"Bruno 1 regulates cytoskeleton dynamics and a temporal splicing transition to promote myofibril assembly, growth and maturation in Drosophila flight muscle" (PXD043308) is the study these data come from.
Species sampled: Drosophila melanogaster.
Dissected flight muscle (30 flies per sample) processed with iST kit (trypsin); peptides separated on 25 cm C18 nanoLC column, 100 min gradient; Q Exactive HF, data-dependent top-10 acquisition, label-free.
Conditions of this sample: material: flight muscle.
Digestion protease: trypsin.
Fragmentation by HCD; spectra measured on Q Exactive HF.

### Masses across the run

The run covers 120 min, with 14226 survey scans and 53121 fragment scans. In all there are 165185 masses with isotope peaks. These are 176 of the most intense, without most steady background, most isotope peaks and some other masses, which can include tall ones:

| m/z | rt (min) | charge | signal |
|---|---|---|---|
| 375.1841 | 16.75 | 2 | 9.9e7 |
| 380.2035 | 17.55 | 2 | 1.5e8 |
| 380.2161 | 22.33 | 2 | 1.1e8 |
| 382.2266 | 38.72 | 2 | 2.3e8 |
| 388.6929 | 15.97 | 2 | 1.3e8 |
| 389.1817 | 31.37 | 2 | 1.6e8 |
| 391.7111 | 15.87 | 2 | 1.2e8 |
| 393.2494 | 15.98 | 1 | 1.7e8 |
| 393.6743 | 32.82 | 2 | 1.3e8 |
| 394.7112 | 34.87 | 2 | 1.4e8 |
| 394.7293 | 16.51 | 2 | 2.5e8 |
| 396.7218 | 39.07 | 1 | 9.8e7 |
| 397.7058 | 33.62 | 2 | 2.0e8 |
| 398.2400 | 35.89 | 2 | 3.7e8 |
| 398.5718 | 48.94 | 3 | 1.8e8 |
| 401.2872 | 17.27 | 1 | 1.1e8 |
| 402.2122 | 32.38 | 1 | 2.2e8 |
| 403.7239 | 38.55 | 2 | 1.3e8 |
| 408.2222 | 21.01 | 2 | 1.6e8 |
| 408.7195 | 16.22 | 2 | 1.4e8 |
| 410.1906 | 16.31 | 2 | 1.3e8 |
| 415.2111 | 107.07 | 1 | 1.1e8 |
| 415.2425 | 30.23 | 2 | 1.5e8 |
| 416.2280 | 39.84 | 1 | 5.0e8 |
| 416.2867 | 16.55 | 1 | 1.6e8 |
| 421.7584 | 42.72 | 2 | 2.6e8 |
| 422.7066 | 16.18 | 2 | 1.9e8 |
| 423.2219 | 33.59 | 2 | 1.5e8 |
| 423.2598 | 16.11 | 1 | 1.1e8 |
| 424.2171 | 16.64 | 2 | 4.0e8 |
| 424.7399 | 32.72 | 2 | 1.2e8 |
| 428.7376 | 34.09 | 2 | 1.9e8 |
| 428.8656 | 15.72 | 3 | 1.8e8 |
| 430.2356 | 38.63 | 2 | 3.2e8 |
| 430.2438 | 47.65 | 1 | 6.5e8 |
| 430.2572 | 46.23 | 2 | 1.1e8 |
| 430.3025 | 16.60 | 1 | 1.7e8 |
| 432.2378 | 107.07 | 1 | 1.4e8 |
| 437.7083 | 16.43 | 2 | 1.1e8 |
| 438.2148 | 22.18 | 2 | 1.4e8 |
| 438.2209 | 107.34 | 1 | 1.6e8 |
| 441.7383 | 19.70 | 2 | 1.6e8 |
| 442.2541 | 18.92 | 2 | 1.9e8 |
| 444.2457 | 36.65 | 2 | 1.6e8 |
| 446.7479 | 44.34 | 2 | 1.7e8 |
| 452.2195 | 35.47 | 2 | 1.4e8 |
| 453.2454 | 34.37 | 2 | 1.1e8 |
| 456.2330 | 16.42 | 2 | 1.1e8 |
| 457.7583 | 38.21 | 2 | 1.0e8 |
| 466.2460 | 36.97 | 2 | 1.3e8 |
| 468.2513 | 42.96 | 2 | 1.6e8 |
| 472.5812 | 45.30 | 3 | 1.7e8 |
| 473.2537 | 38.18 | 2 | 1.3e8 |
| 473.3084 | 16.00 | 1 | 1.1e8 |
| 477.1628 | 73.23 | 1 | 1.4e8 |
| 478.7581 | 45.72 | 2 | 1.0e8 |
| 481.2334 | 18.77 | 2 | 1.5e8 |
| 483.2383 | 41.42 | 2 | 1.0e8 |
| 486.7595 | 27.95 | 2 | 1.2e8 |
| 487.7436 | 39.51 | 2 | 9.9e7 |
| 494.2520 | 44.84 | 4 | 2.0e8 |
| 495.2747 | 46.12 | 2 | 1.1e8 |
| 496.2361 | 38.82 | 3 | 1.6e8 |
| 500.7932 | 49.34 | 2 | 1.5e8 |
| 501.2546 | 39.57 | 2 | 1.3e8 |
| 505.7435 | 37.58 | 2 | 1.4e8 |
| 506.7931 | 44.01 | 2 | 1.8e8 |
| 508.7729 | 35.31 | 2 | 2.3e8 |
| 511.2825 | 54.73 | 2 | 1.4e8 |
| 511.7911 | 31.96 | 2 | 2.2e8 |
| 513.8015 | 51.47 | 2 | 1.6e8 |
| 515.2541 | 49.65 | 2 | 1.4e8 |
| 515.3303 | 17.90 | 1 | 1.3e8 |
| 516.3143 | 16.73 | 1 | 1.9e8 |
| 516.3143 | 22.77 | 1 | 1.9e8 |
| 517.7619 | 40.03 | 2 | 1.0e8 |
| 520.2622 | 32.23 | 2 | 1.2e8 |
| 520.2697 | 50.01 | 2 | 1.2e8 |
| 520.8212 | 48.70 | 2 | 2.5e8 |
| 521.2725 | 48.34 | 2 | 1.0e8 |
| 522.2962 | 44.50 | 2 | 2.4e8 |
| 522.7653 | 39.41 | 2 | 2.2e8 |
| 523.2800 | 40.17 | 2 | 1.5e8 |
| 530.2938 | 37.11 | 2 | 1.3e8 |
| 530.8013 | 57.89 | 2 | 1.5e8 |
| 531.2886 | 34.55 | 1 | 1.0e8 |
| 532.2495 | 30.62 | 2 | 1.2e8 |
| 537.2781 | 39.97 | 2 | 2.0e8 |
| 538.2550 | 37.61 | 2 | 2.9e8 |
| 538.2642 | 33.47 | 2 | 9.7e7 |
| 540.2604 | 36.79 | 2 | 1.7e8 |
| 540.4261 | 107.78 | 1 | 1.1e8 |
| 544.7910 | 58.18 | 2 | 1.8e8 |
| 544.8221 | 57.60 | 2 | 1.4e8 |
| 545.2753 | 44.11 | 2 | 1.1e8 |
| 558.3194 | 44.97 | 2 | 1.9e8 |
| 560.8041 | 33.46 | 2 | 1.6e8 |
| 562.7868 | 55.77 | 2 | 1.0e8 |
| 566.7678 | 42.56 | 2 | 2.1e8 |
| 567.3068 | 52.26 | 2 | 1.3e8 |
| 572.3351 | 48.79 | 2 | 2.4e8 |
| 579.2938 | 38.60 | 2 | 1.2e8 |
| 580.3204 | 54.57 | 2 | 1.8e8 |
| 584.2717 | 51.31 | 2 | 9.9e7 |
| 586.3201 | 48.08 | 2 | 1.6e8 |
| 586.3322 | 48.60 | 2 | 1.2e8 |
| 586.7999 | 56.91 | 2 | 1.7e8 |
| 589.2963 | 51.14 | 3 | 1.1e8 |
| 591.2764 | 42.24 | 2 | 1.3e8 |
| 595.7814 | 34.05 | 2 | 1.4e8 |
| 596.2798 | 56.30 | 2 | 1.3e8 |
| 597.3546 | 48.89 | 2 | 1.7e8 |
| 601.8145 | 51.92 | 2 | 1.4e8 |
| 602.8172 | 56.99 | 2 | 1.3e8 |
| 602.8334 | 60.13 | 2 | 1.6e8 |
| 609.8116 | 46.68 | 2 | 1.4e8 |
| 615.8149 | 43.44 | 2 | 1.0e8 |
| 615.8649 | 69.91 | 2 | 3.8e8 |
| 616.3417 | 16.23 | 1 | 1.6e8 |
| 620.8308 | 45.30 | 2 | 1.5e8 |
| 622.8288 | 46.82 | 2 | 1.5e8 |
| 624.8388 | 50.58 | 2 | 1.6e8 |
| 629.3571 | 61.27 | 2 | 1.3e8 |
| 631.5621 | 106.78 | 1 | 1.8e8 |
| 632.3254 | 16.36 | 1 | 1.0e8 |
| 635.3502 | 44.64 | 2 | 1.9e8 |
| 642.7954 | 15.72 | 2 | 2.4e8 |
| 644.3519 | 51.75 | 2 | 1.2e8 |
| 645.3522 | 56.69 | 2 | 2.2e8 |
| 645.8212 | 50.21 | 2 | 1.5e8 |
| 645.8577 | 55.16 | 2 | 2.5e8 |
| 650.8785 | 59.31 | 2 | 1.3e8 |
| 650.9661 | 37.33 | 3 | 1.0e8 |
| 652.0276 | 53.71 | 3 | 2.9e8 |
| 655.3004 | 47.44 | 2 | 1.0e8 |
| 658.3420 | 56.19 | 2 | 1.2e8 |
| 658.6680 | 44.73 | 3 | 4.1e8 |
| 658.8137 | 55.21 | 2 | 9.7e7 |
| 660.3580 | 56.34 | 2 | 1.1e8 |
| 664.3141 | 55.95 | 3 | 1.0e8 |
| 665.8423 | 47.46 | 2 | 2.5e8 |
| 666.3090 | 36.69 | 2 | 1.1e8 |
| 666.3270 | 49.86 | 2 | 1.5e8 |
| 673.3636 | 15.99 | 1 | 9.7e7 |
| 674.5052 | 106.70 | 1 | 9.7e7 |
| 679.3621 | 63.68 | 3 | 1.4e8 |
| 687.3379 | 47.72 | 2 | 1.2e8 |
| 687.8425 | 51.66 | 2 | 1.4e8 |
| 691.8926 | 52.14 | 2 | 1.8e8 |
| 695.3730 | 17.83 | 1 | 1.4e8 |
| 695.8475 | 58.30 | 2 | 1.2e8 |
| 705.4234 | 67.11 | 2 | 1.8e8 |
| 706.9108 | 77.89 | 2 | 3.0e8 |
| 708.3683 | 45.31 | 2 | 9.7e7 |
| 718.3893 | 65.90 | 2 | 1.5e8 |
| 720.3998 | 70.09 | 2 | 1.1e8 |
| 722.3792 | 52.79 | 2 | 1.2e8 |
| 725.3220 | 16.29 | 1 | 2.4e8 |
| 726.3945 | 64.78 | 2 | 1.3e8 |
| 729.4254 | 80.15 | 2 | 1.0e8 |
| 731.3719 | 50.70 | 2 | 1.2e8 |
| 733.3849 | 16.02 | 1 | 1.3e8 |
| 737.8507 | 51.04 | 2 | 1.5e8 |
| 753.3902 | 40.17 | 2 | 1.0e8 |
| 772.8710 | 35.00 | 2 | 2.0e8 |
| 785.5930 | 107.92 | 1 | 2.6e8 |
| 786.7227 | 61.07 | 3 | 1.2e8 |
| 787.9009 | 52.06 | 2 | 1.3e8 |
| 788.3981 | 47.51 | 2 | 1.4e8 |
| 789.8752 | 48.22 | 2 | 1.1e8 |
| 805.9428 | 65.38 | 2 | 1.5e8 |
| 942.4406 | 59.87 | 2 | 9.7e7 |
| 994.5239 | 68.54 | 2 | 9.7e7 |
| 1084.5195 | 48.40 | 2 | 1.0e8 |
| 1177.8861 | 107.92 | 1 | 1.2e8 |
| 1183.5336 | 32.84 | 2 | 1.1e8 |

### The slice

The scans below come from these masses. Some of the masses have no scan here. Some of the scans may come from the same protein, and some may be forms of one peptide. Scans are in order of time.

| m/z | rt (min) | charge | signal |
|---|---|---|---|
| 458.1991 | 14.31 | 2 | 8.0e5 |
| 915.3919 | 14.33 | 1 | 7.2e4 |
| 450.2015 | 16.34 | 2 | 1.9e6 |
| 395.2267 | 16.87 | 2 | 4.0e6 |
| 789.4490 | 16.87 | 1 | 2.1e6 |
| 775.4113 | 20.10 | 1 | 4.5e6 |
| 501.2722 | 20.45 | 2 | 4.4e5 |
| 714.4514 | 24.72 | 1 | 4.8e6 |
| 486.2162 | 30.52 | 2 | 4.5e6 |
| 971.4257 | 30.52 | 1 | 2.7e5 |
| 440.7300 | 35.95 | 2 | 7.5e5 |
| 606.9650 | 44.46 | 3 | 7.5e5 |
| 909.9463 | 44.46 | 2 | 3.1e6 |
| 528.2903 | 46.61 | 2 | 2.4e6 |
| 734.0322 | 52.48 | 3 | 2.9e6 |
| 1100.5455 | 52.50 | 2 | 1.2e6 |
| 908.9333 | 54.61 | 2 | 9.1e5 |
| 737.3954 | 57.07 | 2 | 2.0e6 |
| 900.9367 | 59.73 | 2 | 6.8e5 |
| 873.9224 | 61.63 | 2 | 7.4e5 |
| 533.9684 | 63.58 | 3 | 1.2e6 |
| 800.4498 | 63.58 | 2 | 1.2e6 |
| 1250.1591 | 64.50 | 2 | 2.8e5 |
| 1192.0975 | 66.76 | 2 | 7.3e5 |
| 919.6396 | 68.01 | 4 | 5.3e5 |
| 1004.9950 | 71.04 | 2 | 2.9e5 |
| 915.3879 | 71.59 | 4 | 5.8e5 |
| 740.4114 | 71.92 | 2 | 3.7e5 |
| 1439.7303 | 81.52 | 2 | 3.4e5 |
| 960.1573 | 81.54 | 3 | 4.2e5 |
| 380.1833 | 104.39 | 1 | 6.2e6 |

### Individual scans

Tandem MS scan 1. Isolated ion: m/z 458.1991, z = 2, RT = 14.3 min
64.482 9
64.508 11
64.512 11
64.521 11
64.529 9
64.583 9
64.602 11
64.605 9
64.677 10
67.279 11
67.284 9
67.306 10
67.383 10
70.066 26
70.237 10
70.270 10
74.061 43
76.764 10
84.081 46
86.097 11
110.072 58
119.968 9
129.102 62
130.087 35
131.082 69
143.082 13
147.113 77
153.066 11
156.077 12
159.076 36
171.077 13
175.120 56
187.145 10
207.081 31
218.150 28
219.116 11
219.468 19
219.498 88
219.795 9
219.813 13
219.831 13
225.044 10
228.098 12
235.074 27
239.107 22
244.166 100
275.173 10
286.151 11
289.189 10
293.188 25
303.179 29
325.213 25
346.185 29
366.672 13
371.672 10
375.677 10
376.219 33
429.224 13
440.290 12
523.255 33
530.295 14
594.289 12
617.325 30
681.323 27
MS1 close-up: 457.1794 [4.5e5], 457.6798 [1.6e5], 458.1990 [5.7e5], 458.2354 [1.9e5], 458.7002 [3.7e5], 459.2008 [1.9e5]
Sequence: M[+15.9949]SSAM[+15.9949]SAAK - 99%
Protein: Malate dehydrogenase (Mdh1, Q9VKX2)
Annotation: y1 (147.113), y1-H2O (129.102), Imm-K-NH3 (84.081), y1-NH3 (130.087), y5 (523.255), y4 (376.219), a2 (207.081), y7-CH4SO (617.325), y2 (218.150), b2 (235.074), y7 (681.323), y6-CH4SO (530.295), b2-CH4SO (171.077), y6 (594.289), y8-H2O^2 (375.677), y3 (289.189)

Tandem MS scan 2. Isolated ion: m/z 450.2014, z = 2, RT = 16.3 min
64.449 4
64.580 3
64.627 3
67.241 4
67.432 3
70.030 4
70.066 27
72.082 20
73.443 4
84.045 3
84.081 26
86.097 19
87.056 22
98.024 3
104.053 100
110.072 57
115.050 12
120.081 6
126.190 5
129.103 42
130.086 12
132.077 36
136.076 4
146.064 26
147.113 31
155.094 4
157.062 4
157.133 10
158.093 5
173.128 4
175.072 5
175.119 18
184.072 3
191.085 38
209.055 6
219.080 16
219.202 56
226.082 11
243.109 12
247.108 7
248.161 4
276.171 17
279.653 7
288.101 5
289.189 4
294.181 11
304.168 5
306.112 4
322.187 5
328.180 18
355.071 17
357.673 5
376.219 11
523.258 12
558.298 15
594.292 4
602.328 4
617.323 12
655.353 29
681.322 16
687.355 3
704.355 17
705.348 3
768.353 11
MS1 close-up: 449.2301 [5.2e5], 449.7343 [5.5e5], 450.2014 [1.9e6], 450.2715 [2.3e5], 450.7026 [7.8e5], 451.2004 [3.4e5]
Compared with scan 1, the neutral mass is about 16.00 Da lighter. Shared peaks include that scan's y1, y3, y4, y5, y6 and y7. Moved by the same mass: scan 1's b2 to 219.080.
Sequence: MSSAM[+15.9949]SAAK - 99%
Protein: Malate dehydrogenase (Mdh1, Q9VKX2)
Annotation: Imm-M (104.053), y1-H2O (129.103), a2 (191.085), y1 (147.113), Imm-K-NH3 (84.081), y8-CH4SO (704.355), y7 (681.322), b2 (219.080), y1-NH3 (130.086), y5 (523.258), y7-CH4SO (617.323), y4 (376.219), y8 (768.353), b3-H2O (288.101), y3 (289.189), y6 (594.292), b3 (306.112)

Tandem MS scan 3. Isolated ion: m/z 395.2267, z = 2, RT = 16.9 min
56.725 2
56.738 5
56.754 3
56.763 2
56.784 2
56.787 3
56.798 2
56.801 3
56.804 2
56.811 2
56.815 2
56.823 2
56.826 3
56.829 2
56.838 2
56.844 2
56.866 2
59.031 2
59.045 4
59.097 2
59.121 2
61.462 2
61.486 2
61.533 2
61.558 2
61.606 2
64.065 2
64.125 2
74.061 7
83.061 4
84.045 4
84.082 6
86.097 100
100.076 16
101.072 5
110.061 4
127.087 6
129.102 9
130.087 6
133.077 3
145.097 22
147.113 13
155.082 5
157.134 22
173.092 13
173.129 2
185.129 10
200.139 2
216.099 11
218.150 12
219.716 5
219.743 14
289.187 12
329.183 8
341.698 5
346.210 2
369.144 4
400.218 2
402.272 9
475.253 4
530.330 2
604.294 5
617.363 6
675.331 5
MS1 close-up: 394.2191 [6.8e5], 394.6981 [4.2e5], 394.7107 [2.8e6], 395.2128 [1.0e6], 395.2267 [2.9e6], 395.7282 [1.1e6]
Sequence: ATSQIAAK - 99%
Protein: Malate dehydrogenase (Mdh1, Q9VKX2)
Annotation: Imm-L/I (86.097), internal IA-CO (157.134), a2 (145.097), y1 (147.113), b2 (173.092), y2 (218.150), y3 (289.187), internal SQ (216.099), internal IA (185.129), y1-H2O (129.102), y4 (402.272), internal SQI (329.183), Imm-T (74.061), y6 (617.363), y1-NH3 (130.087), Imm-K-NH3 (84.082), b2-H2O (155.082), Imm-Q (101.072), Imm-Q-NH3 (84.045), internal SQIA (400.218), y2-H2O (200.139), y5 (530.330)

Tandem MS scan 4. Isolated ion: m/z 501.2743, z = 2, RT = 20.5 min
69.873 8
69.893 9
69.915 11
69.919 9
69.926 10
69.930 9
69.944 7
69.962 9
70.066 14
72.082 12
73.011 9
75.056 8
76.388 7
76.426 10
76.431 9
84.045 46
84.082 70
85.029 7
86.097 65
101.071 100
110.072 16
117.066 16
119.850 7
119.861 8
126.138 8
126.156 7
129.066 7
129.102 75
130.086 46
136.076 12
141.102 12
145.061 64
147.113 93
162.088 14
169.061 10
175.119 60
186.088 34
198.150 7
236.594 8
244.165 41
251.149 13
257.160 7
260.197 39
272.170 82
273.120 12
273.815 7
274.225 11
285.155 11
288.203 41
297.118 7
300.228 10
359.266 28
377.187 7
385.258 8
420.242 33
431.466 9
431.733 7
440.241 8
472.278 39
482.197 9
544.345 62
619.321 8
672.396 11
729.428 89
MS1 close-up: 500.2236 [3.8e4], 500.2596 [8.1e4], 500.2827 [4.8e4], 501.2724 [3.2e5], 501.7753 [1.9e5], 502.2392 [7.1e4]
Sequence: SGQGQGQVLK - 99%
Protein: Protein masquerade (mas, Q9VZH2)
Annotation: Imm-Q (101.071), y1 (147.113), y7 (729.428), y1-H2O (129.102), Imm-K-NH3 (84.082), Imm-L/I (86.097), b2 (145.061), y5 (544.345), y1-NH3 (130.086), Imm-Q-NH3 (84.045), y2 (260.197), y3 (359.266), a2 (117.066), Imm-V (72.082), b3 (273.120), internal GQV (285.155)

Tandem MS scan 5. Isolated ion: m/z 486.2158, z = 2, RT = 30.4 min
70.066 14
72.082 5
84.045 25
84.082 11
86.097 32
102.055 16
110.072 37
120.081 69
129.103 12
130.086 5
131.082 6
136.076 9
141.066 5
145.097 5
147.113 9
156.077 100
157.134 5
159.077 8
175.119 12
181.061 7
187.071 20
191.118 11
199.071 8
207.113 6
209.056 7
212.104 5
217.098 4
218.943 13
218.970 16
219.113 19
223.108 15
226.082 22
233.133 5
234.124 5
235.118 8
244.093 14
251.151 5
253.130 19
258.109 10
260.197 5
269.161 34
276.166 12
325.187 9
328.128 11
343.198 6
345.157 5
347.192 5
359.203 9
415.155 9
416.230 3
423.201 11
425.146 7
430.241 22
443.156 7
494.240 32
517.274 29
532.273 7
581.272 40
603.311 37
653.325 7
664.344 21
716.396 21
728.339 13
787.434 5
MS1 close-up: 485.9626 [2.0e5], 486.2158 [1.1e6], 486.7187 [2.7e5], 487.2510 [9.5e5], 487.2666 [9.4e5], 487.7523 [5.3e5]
Sequence: ENFSAM[+15.9949]TR - 99%
Protein: Malate dehydrogenase (Mdh1, Q9VKX2)
Annotation: Imm-F (120.081), y5 (581.272), y4 (494.240), y5-CH4SO (517.274), Imm-E-H2O (84.045), y4-CH4SO (430.241), b2-H2O (226.082), y6-CH4SO (664.344), a1 (102.055), b2 (244.093), y6 (728.339), y2 (276.166), y1 (175.119), y3 (423.201), y3-CH4SO (359.203)

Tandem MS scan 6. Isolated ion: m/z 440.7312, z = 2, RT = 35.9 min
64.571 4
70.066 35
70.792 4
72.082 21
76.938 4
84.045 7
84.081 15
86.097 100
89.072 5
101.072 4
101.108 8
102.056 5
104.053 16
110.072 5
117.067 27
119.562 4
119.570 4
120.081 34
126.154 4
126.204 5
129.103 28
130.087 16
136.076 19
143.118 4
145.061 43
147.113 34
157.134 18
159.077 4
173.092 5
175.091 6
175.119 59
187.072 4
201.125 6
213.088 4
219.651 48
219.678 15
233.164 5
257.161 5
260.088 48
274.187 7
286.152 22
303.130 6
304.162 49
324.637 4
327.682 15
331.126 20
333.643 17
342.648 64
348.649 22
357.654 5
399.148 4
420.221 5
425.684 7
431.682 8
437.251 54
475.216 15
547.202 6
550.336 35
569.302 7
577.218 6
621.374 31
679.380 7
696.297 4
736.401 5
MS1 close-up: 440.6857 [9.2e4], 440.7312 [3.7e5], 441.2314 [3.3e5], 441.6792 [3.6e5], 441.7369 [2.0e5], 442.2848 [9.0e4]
Sequence: SGDAIYVR - 99%
Protein: Protein masquerade (mas, Q9VZH2)
Annotation: Imm-L/I (86.097), y1 (175.119), y3 (437.251), b3 (260.088), b2 (145.061), y4 (550.336), y5 (621.374), a2 (117.067), Imm-V (72.082), b4 (331.126), Imm-Y (136.076), y2 (274.187), a4 (303.130), y2-NH3 (257.161), y6 (736.401), y3-NH3 (420.221), internal DA-CO (159.077), internal DA (187.072)

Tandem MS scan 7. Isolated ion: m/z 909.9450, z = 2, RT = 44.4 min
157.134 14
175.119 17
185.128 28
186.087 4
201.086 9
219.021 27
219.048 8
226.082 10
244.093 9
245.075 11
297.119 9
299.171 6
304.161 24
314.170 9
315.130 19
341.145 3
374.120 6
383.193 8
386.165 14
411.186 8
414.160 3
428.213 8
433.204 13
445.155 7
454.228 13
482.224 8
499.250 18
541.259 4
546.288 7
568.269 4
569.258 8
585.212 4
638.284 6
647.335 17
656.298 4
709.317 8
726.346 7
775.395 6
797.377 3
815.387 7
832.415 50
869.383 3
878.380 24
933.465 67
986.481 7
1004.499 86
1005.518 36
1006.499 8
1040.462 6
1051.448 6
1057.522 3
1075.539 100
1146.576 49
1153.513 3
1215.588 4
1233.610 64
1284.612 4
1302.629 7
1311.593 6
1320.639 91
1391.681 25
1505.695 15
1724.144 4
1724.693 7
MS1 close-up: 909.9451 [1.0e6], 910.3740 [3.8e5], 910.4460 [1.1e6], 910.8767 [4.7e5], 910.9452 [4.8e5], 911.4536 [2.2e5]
Sequence: LAENASSAAATGQTLEER - 99%
Protein: LD40224p (Grx3, Q9VJZ6)
Annotation: y10 (1075.539), y13 (1320.639), y9 (1004.499), y8 (933.465), y12 (1233.610), y7 (832.415), y11 (1146.576), b2 (185.128), y14 (1391.681), y2 (304.161), internal AEN (315.130), b5 (499.250), y1 (175.119), y5 (647.335), a2 (157.134), internal AENA (386.165), y3 (433.204), internal EN-H2O (226.082), internal AEN-H2O (297.119), internal EN (244.093), b3 (314.170), internal AE (201.086), b4-NH3 (411.186), b4 (428.213), b5-NH3 (482.224), b6-NH3 (569.258), b9 (815.387), y13-H2O (1302.629), y4 (546.288), b8-H2O (726.346), y9-H2O (986.481), y6 (775.395), internal NA (186.087), b6-H2O (568.269), y12-H2O (1215.588), y10-H2O (1057.522), b9-H2O (797.377)

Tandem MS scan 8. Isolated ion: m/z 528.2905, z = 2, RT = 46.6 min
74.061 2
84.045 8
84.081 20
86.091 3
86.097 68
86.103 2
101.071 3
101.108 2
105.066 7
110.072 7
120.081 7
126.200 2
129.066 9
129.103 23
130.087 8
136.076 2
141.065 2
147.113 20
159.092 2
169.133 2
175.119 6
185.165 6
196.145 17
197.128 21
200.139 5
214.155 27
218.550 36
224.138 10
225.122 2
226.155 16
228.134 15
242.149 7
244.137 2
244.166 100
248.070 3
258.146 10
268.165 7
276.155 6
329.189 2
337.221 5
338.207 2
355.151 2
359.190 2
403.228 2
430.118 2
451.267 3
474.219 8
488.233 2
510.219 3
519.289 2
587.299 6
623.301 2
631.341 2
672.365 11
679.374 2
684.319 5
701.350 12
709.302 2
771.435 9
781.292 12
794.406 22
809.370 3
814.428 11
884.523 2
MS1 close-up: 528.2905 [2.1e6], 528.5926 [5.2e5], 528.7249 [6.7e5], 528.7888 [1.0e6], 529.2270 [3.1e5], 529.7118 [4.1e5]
Sequence: QILNIDDPK - 99%
Protein: Mitochondrial import inner membrane translocase subunit Tim16 (blp, Q9VF08)
Annotation: y2 (244.166), Imm-L/I (86.097), a2 (214.155), y1-H2O (129.103), b7-H2O (794.406), Imm-K-NH3 (84.081), y1 (147.113), y2-H2O (226.155), internal LN (228.134), y6 (701.350), y7 (814.428), b2-H2O (224.138), Imm-Q-NH3 (84.045), y1-NH3 (130.087), y4 (474.219), b2 (242.149), y5 (587.299), b3-H2O (337.221), y6-NH3 (684.319), internal LN-CO (200.139), b4-H2O (451.267), a1 (101.071), y3 (359.190), b3-NH3 (338.207), Imm-K (101.108), b2-NH3 (225.122), b6-H2O (679.374), precursor-H2O^2 (519.289)

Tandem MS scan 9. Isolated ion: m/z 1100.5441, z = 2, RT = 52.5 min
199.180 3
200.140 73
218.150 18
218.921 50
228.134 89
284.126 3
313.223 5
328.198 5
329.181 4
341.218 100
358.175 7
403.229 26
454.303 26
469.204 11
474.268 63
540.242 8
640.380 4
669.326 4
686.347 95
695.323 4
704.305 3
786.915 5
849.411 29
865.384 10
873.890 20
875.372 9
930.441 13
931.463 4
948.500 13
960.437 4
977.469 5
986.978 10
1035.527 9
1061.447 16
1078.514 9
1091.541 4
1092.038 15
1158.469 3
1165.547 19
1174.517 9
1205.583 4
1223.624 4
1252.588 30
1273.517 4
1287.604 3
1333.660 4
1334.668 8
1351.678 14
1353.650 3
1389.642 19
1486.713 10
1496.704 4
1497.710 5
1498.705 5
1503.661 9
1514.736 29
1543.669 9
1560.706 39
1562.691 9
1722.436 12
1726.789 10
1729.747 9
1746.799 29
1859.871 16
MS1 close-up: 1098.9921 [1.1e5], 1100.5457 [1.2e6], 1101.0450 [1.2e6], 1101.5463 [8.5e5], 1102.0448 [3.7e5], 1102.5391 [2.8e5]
Sequence: NIIIWGNHSSTQYPDAGQAK - 99%
Protein: Malate dehydrogenase (Mdh1, Q9VKX2)
Annotation: b3 (341.218), y7 (686.347), b2 (228.134), a2 (200.140), y5 (474.268), y15 (1560.706), y12 (1252.588), y8 (849.411), b13 (1514.736), y16 (1746.799), b4 (454.303), y4 (403.229), y16^2 (873.890), y13 (1389.642), y11 (1165.547), y2 (218.150), y17 (1859.871), precursor-NH3^2 (1092.038), b12 (1351.678), b8 (948.500), y17^2 (930.441), internal PDAGQ (469.204), y18^2 (986.978), y16-NH3^2 (865.384), y15-NH3 (1543.669), b9 (1035.527), y10 (1078.514), y16-NH3 (1729.747), internal PDAGQA (540.242), y9 (977.469), y3-H2O (328.198), b13-NH3 isotope (1498.705), a3 (313.223), b13-NH3 (1497.710), y3-NH3 (329.181), b5 (640.380), b12-H2O (1333.660), precursor-H2O^2 (1091.541), y13^2 (695.323), y9-NH3 (960.437), b11 (1223.624), y7-NH3 (669.326), internal PDA (284.126)

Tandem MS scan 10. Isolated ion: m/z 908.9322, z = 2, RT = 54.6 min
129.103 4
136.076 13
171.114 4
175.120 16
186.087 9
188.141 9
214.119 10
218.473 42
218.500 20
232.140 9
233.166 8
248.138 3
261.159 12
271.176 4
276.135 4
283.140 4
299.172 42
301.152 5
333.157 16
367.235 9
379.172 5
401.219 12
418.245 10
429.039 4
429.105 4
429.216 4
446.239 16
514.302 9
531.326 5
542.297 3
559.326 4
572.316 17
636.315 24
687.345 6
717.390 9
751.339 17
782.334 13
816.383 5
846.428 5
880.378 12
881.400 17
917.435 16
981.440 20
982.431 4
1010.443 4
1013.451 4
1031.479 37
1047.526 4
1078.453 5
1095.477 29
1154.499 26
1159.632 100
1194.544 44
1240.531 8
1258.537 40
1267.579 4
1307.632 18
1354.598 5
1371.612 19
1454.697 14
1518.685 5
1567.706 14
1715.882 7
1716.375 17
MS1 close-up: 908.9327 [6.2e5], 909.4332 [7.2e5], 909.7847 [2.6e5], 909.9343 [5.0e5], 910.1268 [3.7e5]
Sequence: LGQFLYNTEDGTVM[+15.9949]GR - 99%
Protein: Isoform 2.1 of Sodium/potassium-transporting ATPase subunit beta-2 (nrv2, Q24048-2)
Annotation: y11-CH4SO (1194.544), b3 (299.172), y11 (1258.537), y10-CH4SO (1031.479), y10 (1095.477), y6 (636.315), y9 (981.440), y12 (1371.612), y6-CH4SO (572.316), y7 (751.339), internal GQF (333.157), y9-CH4SO (917.435), y1 (175.120), b4 (446.239), b14-H2O (1567.706), y13-CH4SO (1454.697), Imm-Y (136.076), y8 (880.378), a4 (418.245), y2 (232.140), y11-H2O (1240.531), y7-CH4SO (687.345), y12-NH3 (1354.598), y10-NH3 (1078.453), y13 (1518.685), a5 (531.326), y8-CH4SO (816.383), y3 (379.172), b5 (559.326), a3 (271.176), b4-NH3 (429.216), b2 (171.114), b5-NH3 (542.297)

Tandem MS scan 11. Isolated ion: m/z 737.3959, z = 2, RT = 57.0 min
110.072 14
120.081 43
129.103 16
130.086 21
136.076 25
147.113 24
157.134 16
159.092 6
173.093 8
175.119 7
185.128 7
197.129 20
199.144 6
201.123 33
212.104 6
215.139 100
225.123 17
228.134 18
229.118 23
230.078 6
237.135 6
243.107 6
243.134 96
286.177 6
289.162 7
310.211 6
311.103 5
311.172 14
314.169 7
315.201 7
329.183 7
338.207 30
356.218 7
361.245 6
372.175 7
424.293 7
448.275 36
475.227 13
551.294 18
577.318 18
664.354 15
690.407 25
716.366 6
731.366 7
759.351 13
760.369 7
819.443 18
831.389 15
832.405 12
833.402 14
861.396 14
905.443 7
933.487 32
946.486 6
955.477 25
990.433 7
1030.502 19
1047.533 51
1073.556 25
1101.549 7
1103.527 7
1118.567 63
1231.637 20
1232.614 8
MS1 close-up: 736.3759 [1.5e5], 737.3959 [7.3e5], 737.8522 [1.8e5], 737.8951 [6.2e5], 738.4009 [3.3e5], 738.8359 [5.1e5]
Sequence: ELLANNELESTLK - 99%
Protein: LD40224p (Grx3, Q9VJZ6)
Annotation: a2 (215.139), b2 (243.134), y10 (1118.567), y9 (1047.533), y4 (448.275), y8 (933.487), b3-H2O (338.207), y6 (690.407), y1 (147.113), y1-NH3 (130.086), y9-NH3 (1030.502), y7 (819.443), y5 (577.318), b2-H2O (225.123), internal LA-CO (157.134), y1-H2O (129.103), y12-NH3^2 (664.354), internal ELE (372.175), internal LA (185.128), b3 (356.218), y10-NH3 (1101.549), y3 (361.245)

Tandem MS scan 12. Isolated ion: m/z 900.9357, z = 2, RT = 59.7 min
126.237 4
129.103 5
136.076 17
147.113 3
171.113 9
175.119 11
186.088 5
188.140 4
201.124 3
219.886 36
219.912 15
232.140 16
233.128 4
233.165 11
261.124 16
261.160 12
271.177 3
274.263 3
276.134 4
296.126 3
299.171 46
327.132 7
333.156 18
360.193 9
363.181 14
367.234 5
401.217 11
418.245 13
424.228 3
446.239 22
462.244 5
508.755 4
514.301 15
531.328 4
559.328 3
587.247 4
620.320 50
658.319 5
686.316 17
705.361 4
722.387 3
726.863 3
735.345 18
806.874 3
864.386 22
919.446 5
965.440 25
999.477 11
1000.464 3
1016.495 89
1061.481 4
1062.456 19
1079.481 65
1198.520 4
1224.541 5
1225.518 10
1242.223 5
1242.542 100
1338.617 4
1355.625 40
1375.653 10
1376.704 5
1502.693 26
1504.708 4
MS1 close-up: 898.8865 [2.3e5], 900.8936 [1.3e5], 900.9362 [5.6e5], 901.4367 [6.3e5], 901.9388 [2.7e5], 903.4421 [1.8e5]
Against scan 10, this peptide measures about 15.99 Da lighter. Recurring here: scan 10's b2, b3, b4, b5, y1 and y2. Shifted by that mass: scan 10's y3 to 363.181, y6 to 620.320, y7 to 735.345, y8 to 864.386, y9 to 965.440.
Sequence: LGQFLYNTEDGTVMGR - 99%
Protein: Isoform 2.1 of Sodium/potassium-transporting ATPase subunit beta-2 (nrv2, Q24048-2)
Annotation: y11 (1242.542), y10 (1079.481), y6 (620.320), b3 (299.171), y12 (1355.625), y13 (1502.693), y9 (965.440), b4 (446.239), y8 (864.386), y10-NH3 (1062.456), internal GQF (333.156), y7 (735.345), Imm-Y (136.076), y2 (232.140), y3 (363.181), a4 (418.245), internal FL (261.160), y1 (175.119), internal FL-CO (233.165), y11-NH3 (1225.518), b2 (171.113), internal GQ (186.088), y11-H2O (1224.541), a5 (531.328), b6-NH3 (705.361), internal QF (276.134), b6 (722.387), y14-H2O^2 (806.874), b5 (559.328), internal TV (201.124), a3 (271.177)

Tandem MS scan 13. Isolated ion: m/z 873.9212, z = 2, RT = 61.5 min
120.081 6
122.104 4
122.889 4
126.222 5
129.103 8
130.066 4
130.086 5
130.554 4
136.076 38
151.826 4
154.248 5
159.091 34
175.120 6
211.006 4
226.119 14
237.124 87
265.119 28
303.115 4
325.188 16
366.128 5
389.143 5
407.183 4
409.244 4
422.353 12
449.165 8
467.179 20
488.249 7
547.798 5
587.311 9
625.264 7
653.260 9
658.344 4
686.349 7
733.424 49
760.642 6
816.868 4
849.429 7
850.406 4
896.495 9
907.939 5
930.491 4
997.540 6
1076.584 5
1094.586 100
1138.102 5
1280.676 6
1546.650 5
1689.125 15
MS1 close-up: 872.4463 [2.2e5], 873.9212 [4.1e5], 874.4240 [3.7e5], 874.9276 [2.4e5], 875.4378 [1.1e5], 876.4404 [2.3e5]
Sequence: TYSDWPTYPQVYVK - 99%
Protein: LD40224p (Grx3, Q9VJZ6)
Annotation: y9 (1094.586), a2 (237.124), y6 (733.424), Imm-Y (136.076), Imm-W (159.091), b2 (265.119), b4 (467.179), internal PQV (325.188), internal PQ (226.119), y7 (896.495), b5 (653.260), y1-H2O (129.103), b4-H2O (449.165), internal PTYPQV (686.349), internal YPQV (488.249), a5 (625.264), y8 (997.540), y10 (1280.676), y1-NH3 (130.086), internal YSD (366.128), y9-H2O (1076.584), y9^2 (547.798), y3 (409.244)

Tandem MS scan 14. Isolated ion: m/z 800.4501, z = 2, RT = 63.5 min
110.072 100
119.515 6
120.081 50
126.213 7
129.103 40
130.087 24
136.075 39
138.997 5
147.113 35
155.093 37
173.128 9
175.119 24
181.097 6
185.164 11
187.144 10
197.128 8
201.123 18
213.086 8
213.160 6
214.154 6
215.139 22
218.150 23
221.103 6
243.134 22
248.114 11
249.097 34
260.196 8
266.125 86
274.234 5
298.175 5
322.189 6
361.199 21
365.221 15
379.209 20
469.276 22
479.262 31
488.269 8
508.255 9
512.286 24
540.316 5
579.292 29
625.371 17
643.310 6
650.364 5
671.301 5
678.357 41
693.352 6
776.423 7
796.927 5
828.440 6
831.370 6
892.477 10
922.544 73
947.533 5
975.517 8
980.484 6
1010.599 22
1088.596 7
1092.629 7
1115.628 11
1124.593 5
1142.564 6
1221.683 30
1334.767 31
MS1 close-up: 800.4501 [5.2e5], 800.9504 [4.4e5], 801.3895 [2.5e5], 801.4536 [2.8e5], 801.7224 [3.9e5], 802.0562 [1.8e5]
Sequence: HQIEAVPTVIFFAK - 99%
Protein: LD40224p (Grx3, Q9VJZ6)
Annotation: Imm-H (110.072), b2 (266.125), y8 (922.544), Imm-F (120.081), b6 (678.357), y1-H2O (129.103), y1 (147.113), b2-NH3 (249.097), b9-H2O^2 (479.262), y12 (1334.767), y11 (1221.683), b5 (579.292), y1-NH3 (130.087), y4 (512.286), y2 (218.150), internal IE (243.134), internal IE-CO (215.139), b3-H2O (361.199), b3 (379.209), y2-NH3 (201.123), y5 (625.371), y3 (365.221), internal VI-CO (185.164), b2-H2O (248.114), b4 (508.255), internal VP (197.128), b9^2 (488.269), b9 (975.517), y10 (1092.629), b10 (1088.596), internal VI (213.160), internal VPT (298.175), a6 (650.364), a9 (947.533)

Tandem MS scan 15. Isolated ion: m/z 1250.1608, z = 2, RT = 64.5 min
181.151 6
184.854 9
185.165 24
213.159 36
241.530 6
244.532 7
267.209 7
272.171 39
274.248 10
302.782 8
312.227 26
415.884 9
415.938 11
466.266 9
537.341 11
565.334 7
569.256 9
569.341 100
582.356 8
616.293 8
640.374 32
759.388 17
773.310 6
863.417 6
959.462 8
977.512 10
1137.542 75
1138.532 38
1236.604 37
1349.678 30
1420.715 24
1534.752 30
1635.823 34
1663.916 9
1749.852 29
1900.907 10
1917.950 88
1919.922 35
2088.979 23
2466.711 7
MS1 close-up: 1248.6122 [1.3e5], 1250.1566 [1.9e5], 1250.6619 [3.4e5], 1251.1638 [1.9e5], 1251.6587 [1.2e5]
Sequence: VLVVGNPANTNALVC[+57.0215]SSYAPSIPR - 99%
Protein: Malate dehydrogenase (Mdh1, Q9VKX2)
Annotation: y5 (569.341), y18 (1917.950), y10 (1137.542), y2 (272.171), y11 (1236.604), b2 (213.159), y15 (1635.823), y6 (640.374), y14 (1534.752), y12 (1349.678), y16 (1749.852), b3 (312.227), y13 (1420.715), a2 (185.165), y20 (2088.979), y14-NH3^2 (759.388), y18-NH3 (1900.907), y9 (977.512), b6 (582.356), y18^2 (959.462), b6-NH3 (565.334)

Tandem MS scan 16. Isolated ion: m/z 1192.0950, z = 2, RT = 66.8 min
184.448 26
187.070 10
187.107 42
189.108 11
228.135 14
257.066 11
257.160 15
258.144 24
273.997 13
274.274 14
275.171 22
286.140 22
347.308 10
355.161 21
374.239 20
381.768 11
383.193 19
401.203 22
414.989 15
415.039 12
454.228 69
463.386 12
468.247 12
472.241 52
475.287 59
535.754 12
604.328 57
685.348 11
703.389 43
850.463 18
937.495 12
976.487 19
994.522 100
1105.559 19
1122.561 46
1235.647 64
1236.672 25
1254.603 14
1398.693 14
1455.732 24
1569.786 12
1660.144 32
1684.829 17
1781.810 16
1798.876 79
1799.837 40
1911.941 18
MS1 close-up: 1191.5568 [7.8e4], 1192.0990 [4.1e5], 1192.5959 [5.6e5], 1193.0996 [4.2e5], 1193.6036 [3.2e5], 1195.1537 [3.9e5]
Sequence: SVVDAINDNGYLQGSFVETVQK - 99%
Protein: Malate dehydrogenase (Mdh1, Q9VKX2)
Annotation: y9 (994.522), y16 (1798.876), b5-H2O (454.228), y11 (1235.647), y4 (475.287), y5 (604.328), b5 (472.241), y10 (1122.561), y6 (703.389), b2 (187.107), y2-NH3 (258.144), y13 (1455.732), y2 (275.171), internal VDA (286.140), b4 (401.203), y3 (374.239), y10-NH3 (1105.559), b4-H2O (383.193), y7 (850.463), y17 (1911.941), y15 (1684.829), y16-NH3 (1781.810), y2-H2O (257.160), internal IN (228.135), y14 (1569.786), y8 (937.495), internal DA (187.070)

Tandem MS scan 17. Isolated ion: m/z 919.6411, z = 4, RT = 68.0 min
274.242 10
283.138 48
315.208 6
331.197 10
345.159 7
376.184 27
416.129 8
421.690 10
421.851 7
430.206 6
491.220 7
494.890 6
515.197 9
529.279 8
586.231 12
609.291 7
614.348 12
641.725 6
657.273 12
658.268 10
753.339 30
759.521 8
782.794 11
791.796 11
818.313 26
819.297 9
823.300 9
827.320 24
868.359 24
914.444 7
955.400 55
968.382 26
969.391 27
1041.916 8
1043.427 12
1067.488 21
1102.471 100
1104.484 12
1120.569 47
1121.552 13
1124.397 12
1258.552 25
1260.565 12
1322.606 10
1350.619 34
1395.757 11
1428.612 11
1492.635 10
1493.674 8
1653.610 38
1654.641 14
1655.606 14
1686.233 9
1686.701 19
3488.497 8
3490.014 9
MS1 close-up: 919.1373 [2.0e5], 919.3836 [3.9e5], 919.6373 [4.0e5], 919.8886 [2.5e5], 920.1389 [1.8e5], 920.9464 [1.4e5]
Sequence: AAC[+57.0215]DHMHDWWNGTAPGQFVSM[+15.9949]GVFSDGSYDSPK isolated at M+2 - 90%
Protein: Malate dehydrogenase (Mdh1, Q9VKX2)
Annotation: y10 (1102.471), y9 (955.400), internal PGQ (283.138), b14 (1653.610), y7 (753.339), b14-H2O^2 (818.313), b17^2 (968.382), y12 (1258.552), y8 (868.359), b14^2 (827.320), b9 (1124.397), b13^2 (791.796), b13-H2O^2 (782.794), y14 (1492.635), y3 (331.197), y30^2 (1686.233), b7 (823.300), b18^2 (1041.916), internal PGQFV (529.279), y5 (609.291), internal PGQF (430.206)

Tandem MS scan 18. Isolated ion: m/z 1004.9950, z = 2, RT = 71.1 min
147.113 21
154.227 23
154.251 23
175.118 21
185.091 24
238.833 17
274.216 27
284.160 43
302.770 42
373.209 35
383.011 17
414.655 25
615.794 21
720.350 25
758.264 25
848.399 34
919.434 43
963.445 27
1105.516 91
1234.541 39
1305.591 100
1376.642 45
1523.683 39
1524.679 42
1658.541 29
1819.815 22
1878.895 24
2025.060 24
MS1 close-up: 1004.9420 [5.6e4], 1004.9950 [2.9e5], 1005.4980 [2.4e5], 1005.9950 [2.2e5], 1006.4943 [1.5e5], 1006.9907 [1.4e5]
Sequence: TTVALFAAEWAEQC[+57.0215]GQVK - 99%
Protein: LD40224p (Grx3, Q9VJZ6)
Annotation: y11 (1305.591), y9 (1105.516), y12 (1376.642), y8 (919.434), b3-H2O (284.160), y13 isotope (1524.679), y10 (1234.541), y13 (1523.683), b4 (373.209), y7 (848.399), b2-H2O (185.091), y1 (147.113)

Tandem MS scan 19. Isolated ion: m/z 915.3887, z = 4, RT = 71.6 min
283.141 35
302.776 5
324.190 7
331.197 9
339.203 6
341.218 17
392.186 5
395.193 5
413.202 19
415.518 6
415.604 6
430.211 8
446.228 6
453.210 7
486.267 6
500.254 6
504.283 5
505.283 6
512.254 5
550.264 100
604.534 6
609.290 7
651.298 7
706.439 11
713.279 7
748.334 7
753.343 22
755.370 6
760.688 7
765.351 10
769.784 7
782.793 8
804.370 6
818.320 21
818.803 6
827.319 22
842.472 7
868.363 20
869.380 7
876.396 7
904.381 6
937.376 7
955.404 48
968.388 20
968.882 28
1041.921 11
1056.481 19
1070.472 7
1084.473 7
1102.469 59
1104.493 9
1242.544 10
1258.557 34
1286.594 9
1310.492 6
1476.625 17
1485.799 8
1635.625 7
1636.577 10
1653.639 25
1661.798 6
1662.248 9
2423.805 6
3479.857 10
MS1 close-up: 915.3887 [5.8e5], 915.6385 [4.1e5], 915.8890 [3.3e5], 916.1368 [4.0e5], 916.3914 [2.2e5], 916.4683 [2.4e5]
Sequence: AAC[+57.0215]DHMHDWWNGTAPGQFVSMGVFSDGSYDSPK isolated at M+1 - 90%
Protein: Malate dehydrogenase (Mdh1, Q9VKX2)
Annotation: y10 (1102.469), y9 (955.404), internal PGQ (283.141), y12 (1258.557), b17^2 isotope (968.882), b14 (1653.639), b14^2 (827.319), y7 (753.343), b14-H2O^2 (818.320), b17^2 (968.388), y8 (868.363), y14 (1476.625), b18^2 (1041.921), y3 (331.197), b13-H2O^2 (782.793), internal PGQF (430.211), b14-H2O (1635.625), y5 (609.290), y10-H2O (1084.473), b14-NH3^2 (818.803), y4 (446.228), b10 (1310.492)

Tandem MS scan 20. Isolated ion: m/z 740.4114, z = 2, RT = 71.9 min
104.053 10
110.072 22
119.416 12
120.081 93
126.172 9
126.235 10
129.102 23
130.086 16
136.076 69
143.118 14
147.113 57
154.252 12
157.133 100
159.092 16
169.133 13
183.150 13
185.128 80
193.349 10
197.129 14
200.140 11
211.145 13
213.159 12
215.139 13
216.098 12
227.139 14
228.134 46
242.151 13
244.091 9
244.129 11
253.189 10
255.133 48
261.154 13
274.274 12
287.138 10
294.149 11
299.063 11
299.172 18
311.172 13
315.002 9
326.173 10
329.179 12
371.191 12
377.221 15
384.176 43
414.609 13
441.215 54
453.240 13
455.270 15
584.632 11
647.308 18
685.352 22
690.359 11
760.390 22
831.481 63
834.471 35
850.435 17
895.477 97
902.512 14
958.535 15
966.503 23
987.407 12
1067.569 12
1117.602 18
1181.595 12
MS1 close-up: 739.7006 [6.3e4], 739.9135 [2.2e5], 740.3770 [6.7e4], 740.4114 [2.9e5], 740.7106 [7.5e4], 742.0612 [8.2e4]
Sequence: ALINTAPLMIFM[+15.9949]K isolated at M+1 - 99%
Protein: LD40224p (Grx3, Q9VJZ6)
Annotation: a2 (157.133), y7 (895.477), Imm-F (120.081), b2 (185.128), y7-CH4SO (831.481), y1 (147.113), y3 (441.215), y8 (966.503), y1-H2O (129.102), y5 (685.352), y10-CH4SO (1117.602), y1-NH3 (130.086), internal PLMI (455.270), y3-CH4SO (377.221), y8-CH4SO (902.512), internal INT-H2O (311.172), y10 (1181.595), internal INT (329.179), y9 (1067.569), y2 (294.149), Imm-M (104.053)

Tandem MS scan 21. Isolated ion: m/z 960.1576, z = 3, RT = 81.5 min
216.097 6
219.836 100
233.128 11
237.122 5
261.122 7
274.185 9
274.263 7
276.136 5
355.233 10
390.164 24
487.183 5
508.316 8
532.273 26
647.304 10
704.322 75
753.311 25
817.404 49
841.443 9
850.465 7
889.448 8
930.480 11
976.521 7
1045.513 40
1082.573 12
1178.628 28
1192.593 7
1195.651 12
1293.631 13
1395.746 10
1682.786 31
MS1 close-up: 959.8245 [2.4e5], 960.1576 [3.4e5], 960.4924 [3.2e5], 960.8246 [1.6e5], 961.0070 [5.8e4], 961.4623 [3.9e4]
Sequence: QLIGIVNETNLPYETFDILGDEEVR isolated at M+1 - 98%
Protein: LD40224p (Grx3, Q9VJZ6)
Annotation: y6 (704.322), y7 (817.404), y9 (1045.513), y14 (1682.786), b11-NH3 (1178.628), y4 (532.273), internal PYETFD (753.311), internal PYE (390.164), y11 (1293.631), b11 (1195.651), b10 (1082.573), internal PY-CO (233.128), y8 (930.480), y5 (647.304), b3 (355.233), y2 (274.185), y15-H2O^2 (889.448), b5-NH3 (508.316), y10 (1192.593), internal PY (261.122), b8-NH3 (850.465), internal TN (216.097)

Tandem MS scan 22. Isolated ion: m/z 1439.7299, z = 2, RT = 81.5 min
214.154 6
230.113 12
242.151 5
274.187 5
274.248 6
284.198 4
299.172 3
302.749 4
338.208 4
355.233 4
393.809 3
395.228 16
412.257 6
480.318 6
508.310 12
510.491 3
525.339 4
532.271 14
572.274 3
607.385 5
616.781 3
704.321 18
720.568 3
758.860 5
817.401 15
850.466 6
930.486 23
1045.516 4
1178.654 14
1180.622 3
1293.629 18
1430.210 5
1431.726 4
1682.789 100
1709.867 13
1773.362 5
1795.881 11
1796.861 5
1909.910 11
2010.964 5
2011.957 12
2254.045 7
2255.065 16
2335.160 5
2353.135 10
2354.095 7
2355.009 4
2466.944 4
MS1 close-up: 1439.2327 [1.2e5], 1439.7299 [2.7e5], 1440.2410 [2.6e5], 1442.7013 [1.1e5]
Sequence: QLIGIVNETNLPYETFDILGDEEVR isolated at M+1 - 95%
Protein: LD40224p (Grx3, Q9VJZ6)
Annotation: y14 (1682.789), y8 (930.486), y6 (704.321), y11 (1293.629), b4-NH3 (395.228), y19 isotope (2255.065), y7 (817.401), y4 (532.271), b11-NH3 (1178.654), y17 isotope (2011.957), b5-NH3 (508.310), y15 (1795.881), y16 (1909.910), y20 (2353.135), y19 (2254.045), b8-NH3 (850.466), b4 (412.257), a2 (214.154), b6-NH3 (607.385), precursor-H2O^2 (1430.210), b2 (242.151), y2 (274.187), y17 (2010.964), b3-NH3 (338.208), b3 (355.233), y9 (1045.516), b5 (525.339), internal LIG (284.198)

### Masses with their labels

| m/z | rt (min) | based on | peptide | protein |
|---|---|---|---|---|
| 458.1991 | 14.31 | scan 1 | M[+15.9949]SSAM[+15.9949]SAAK | Mdh1 |
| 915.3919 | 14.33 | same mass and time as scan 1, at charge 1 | M[+15.9949]SSAM[+15.9949]SAAK | Mdh1 |
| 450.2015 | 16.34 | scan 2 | MSSAM[+15.9949]SAAK | Mdh1 |
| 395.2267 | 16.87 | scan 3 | ATSQIAAK | Mdh1 |
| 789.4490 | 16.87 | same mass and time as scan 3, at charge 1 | ATSQIAAK | Mdh1 |
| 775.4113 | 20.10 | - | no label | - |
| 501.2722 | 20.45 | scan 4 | SGQGQGQVLK | mas |
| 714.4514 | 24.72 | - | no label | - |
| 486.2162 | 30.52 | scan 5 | ENFSAM[+15.9949]TR | Mdh1 |
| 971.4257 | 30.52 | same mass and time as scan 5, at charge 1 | ENFSAM[+15.9949]TR | Mdh1 |
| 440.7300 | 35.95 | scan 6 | SGDAIYVR | mas |
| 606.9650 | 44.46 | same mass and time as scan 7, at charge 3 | LAENASSAAATGQTLEER | Grx3 |
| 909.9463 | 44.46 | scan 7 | LAENASSAAATGQTLEER | Grx3 |
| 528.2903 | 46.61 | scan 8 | QILNIDDPK | blp |
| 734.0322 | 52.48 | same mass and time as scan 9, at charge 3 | NIIIWGNHSSTQYPDAGQAK | Mdh1 |
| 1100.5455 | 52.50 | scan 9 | NIIIWGNHSSTQYPDAGQAK | Mdh1 |
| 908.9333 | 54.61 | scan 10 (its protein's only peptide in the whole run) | LGQFLYNTEDGTVM[+15.9949]GR | nrv2 (rests on one peptide) |
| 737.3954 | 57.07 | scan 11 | ELLANNELESTLK | Grx3 |
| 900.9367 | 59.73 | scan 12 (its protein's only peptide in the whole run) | LGQFLYNTEDGTVMGR | nrv2 (rests on one peptide) |
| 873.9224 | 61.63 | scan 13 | TYSDWPTYPQVYVK | Grx3 |
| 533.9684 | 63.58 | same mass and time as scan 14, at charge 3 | HQIEAVPTVIFFAK | Grx3 |
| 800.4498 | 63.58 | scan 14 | HQIEAVPTVIFFAK | Grx3 |
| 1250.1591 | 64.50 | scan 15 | VLVVGNPANTNALVC[+57.0215]SSYAPSIPR | Mdh1 |
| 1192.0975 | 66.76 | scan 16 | SVVDAINDNGYLQGSFVETVQK | Mdh1 |
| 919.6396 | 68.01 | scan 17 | AAC[+57.0215]DHMHDWWNGTAPGQFVSM[+15.9949]GVFSDGSYDSPK isolated at M+2 | Mdh1 |
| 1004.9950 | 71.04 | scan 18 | TTVALFAAEWAEQC[+57.0215]GQVK | Grx3 |
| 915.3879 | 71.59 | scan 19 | AAC[+57.0215]DHMHDWWNGTAPGQFVSMGVFSDGSYDSPK isolated at M+1 | Mdh1 |
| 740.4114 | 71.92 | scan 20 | ALINTAPLMIFM[+15.9949]K isolated at M+1 | Grx3 |
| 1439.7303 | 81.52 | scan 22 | QLIGIVNETNLPYETFDILGDEEVR isolated at M+1 | Grx3 |
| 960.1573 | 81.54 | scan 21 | QLIGIVNETNLPYETFDILGDEEVR isolated at M+1 | Grx3 |
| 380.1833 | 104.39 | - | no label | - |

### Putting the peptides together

- Scans 1, 2, 3, 5, 9, 15, 16, 17 and 19: 7 peptides of Malate dehydrogenase (Mdh1, Q9VKX2). These scans cover residues 126-157, 163-170, 180-199, 208-229 and 240-281 of its 337 residues.
- Scans 4 and 6: 2 peptides of Protein masquerade (mas, Q9VZH2). These scans cover residues 333-342 and 852-859 of its 1047 residues.
- Scans 7, 11, 13, 14, 18, 20, 21 and 22: 7 peptides of LD40224p (Grx3, Q9VJZ6). These scans cover residues 21-38, 69-82, 104-121, 124-136, 149-173, 178-191 and 203-215 of its 216 residues.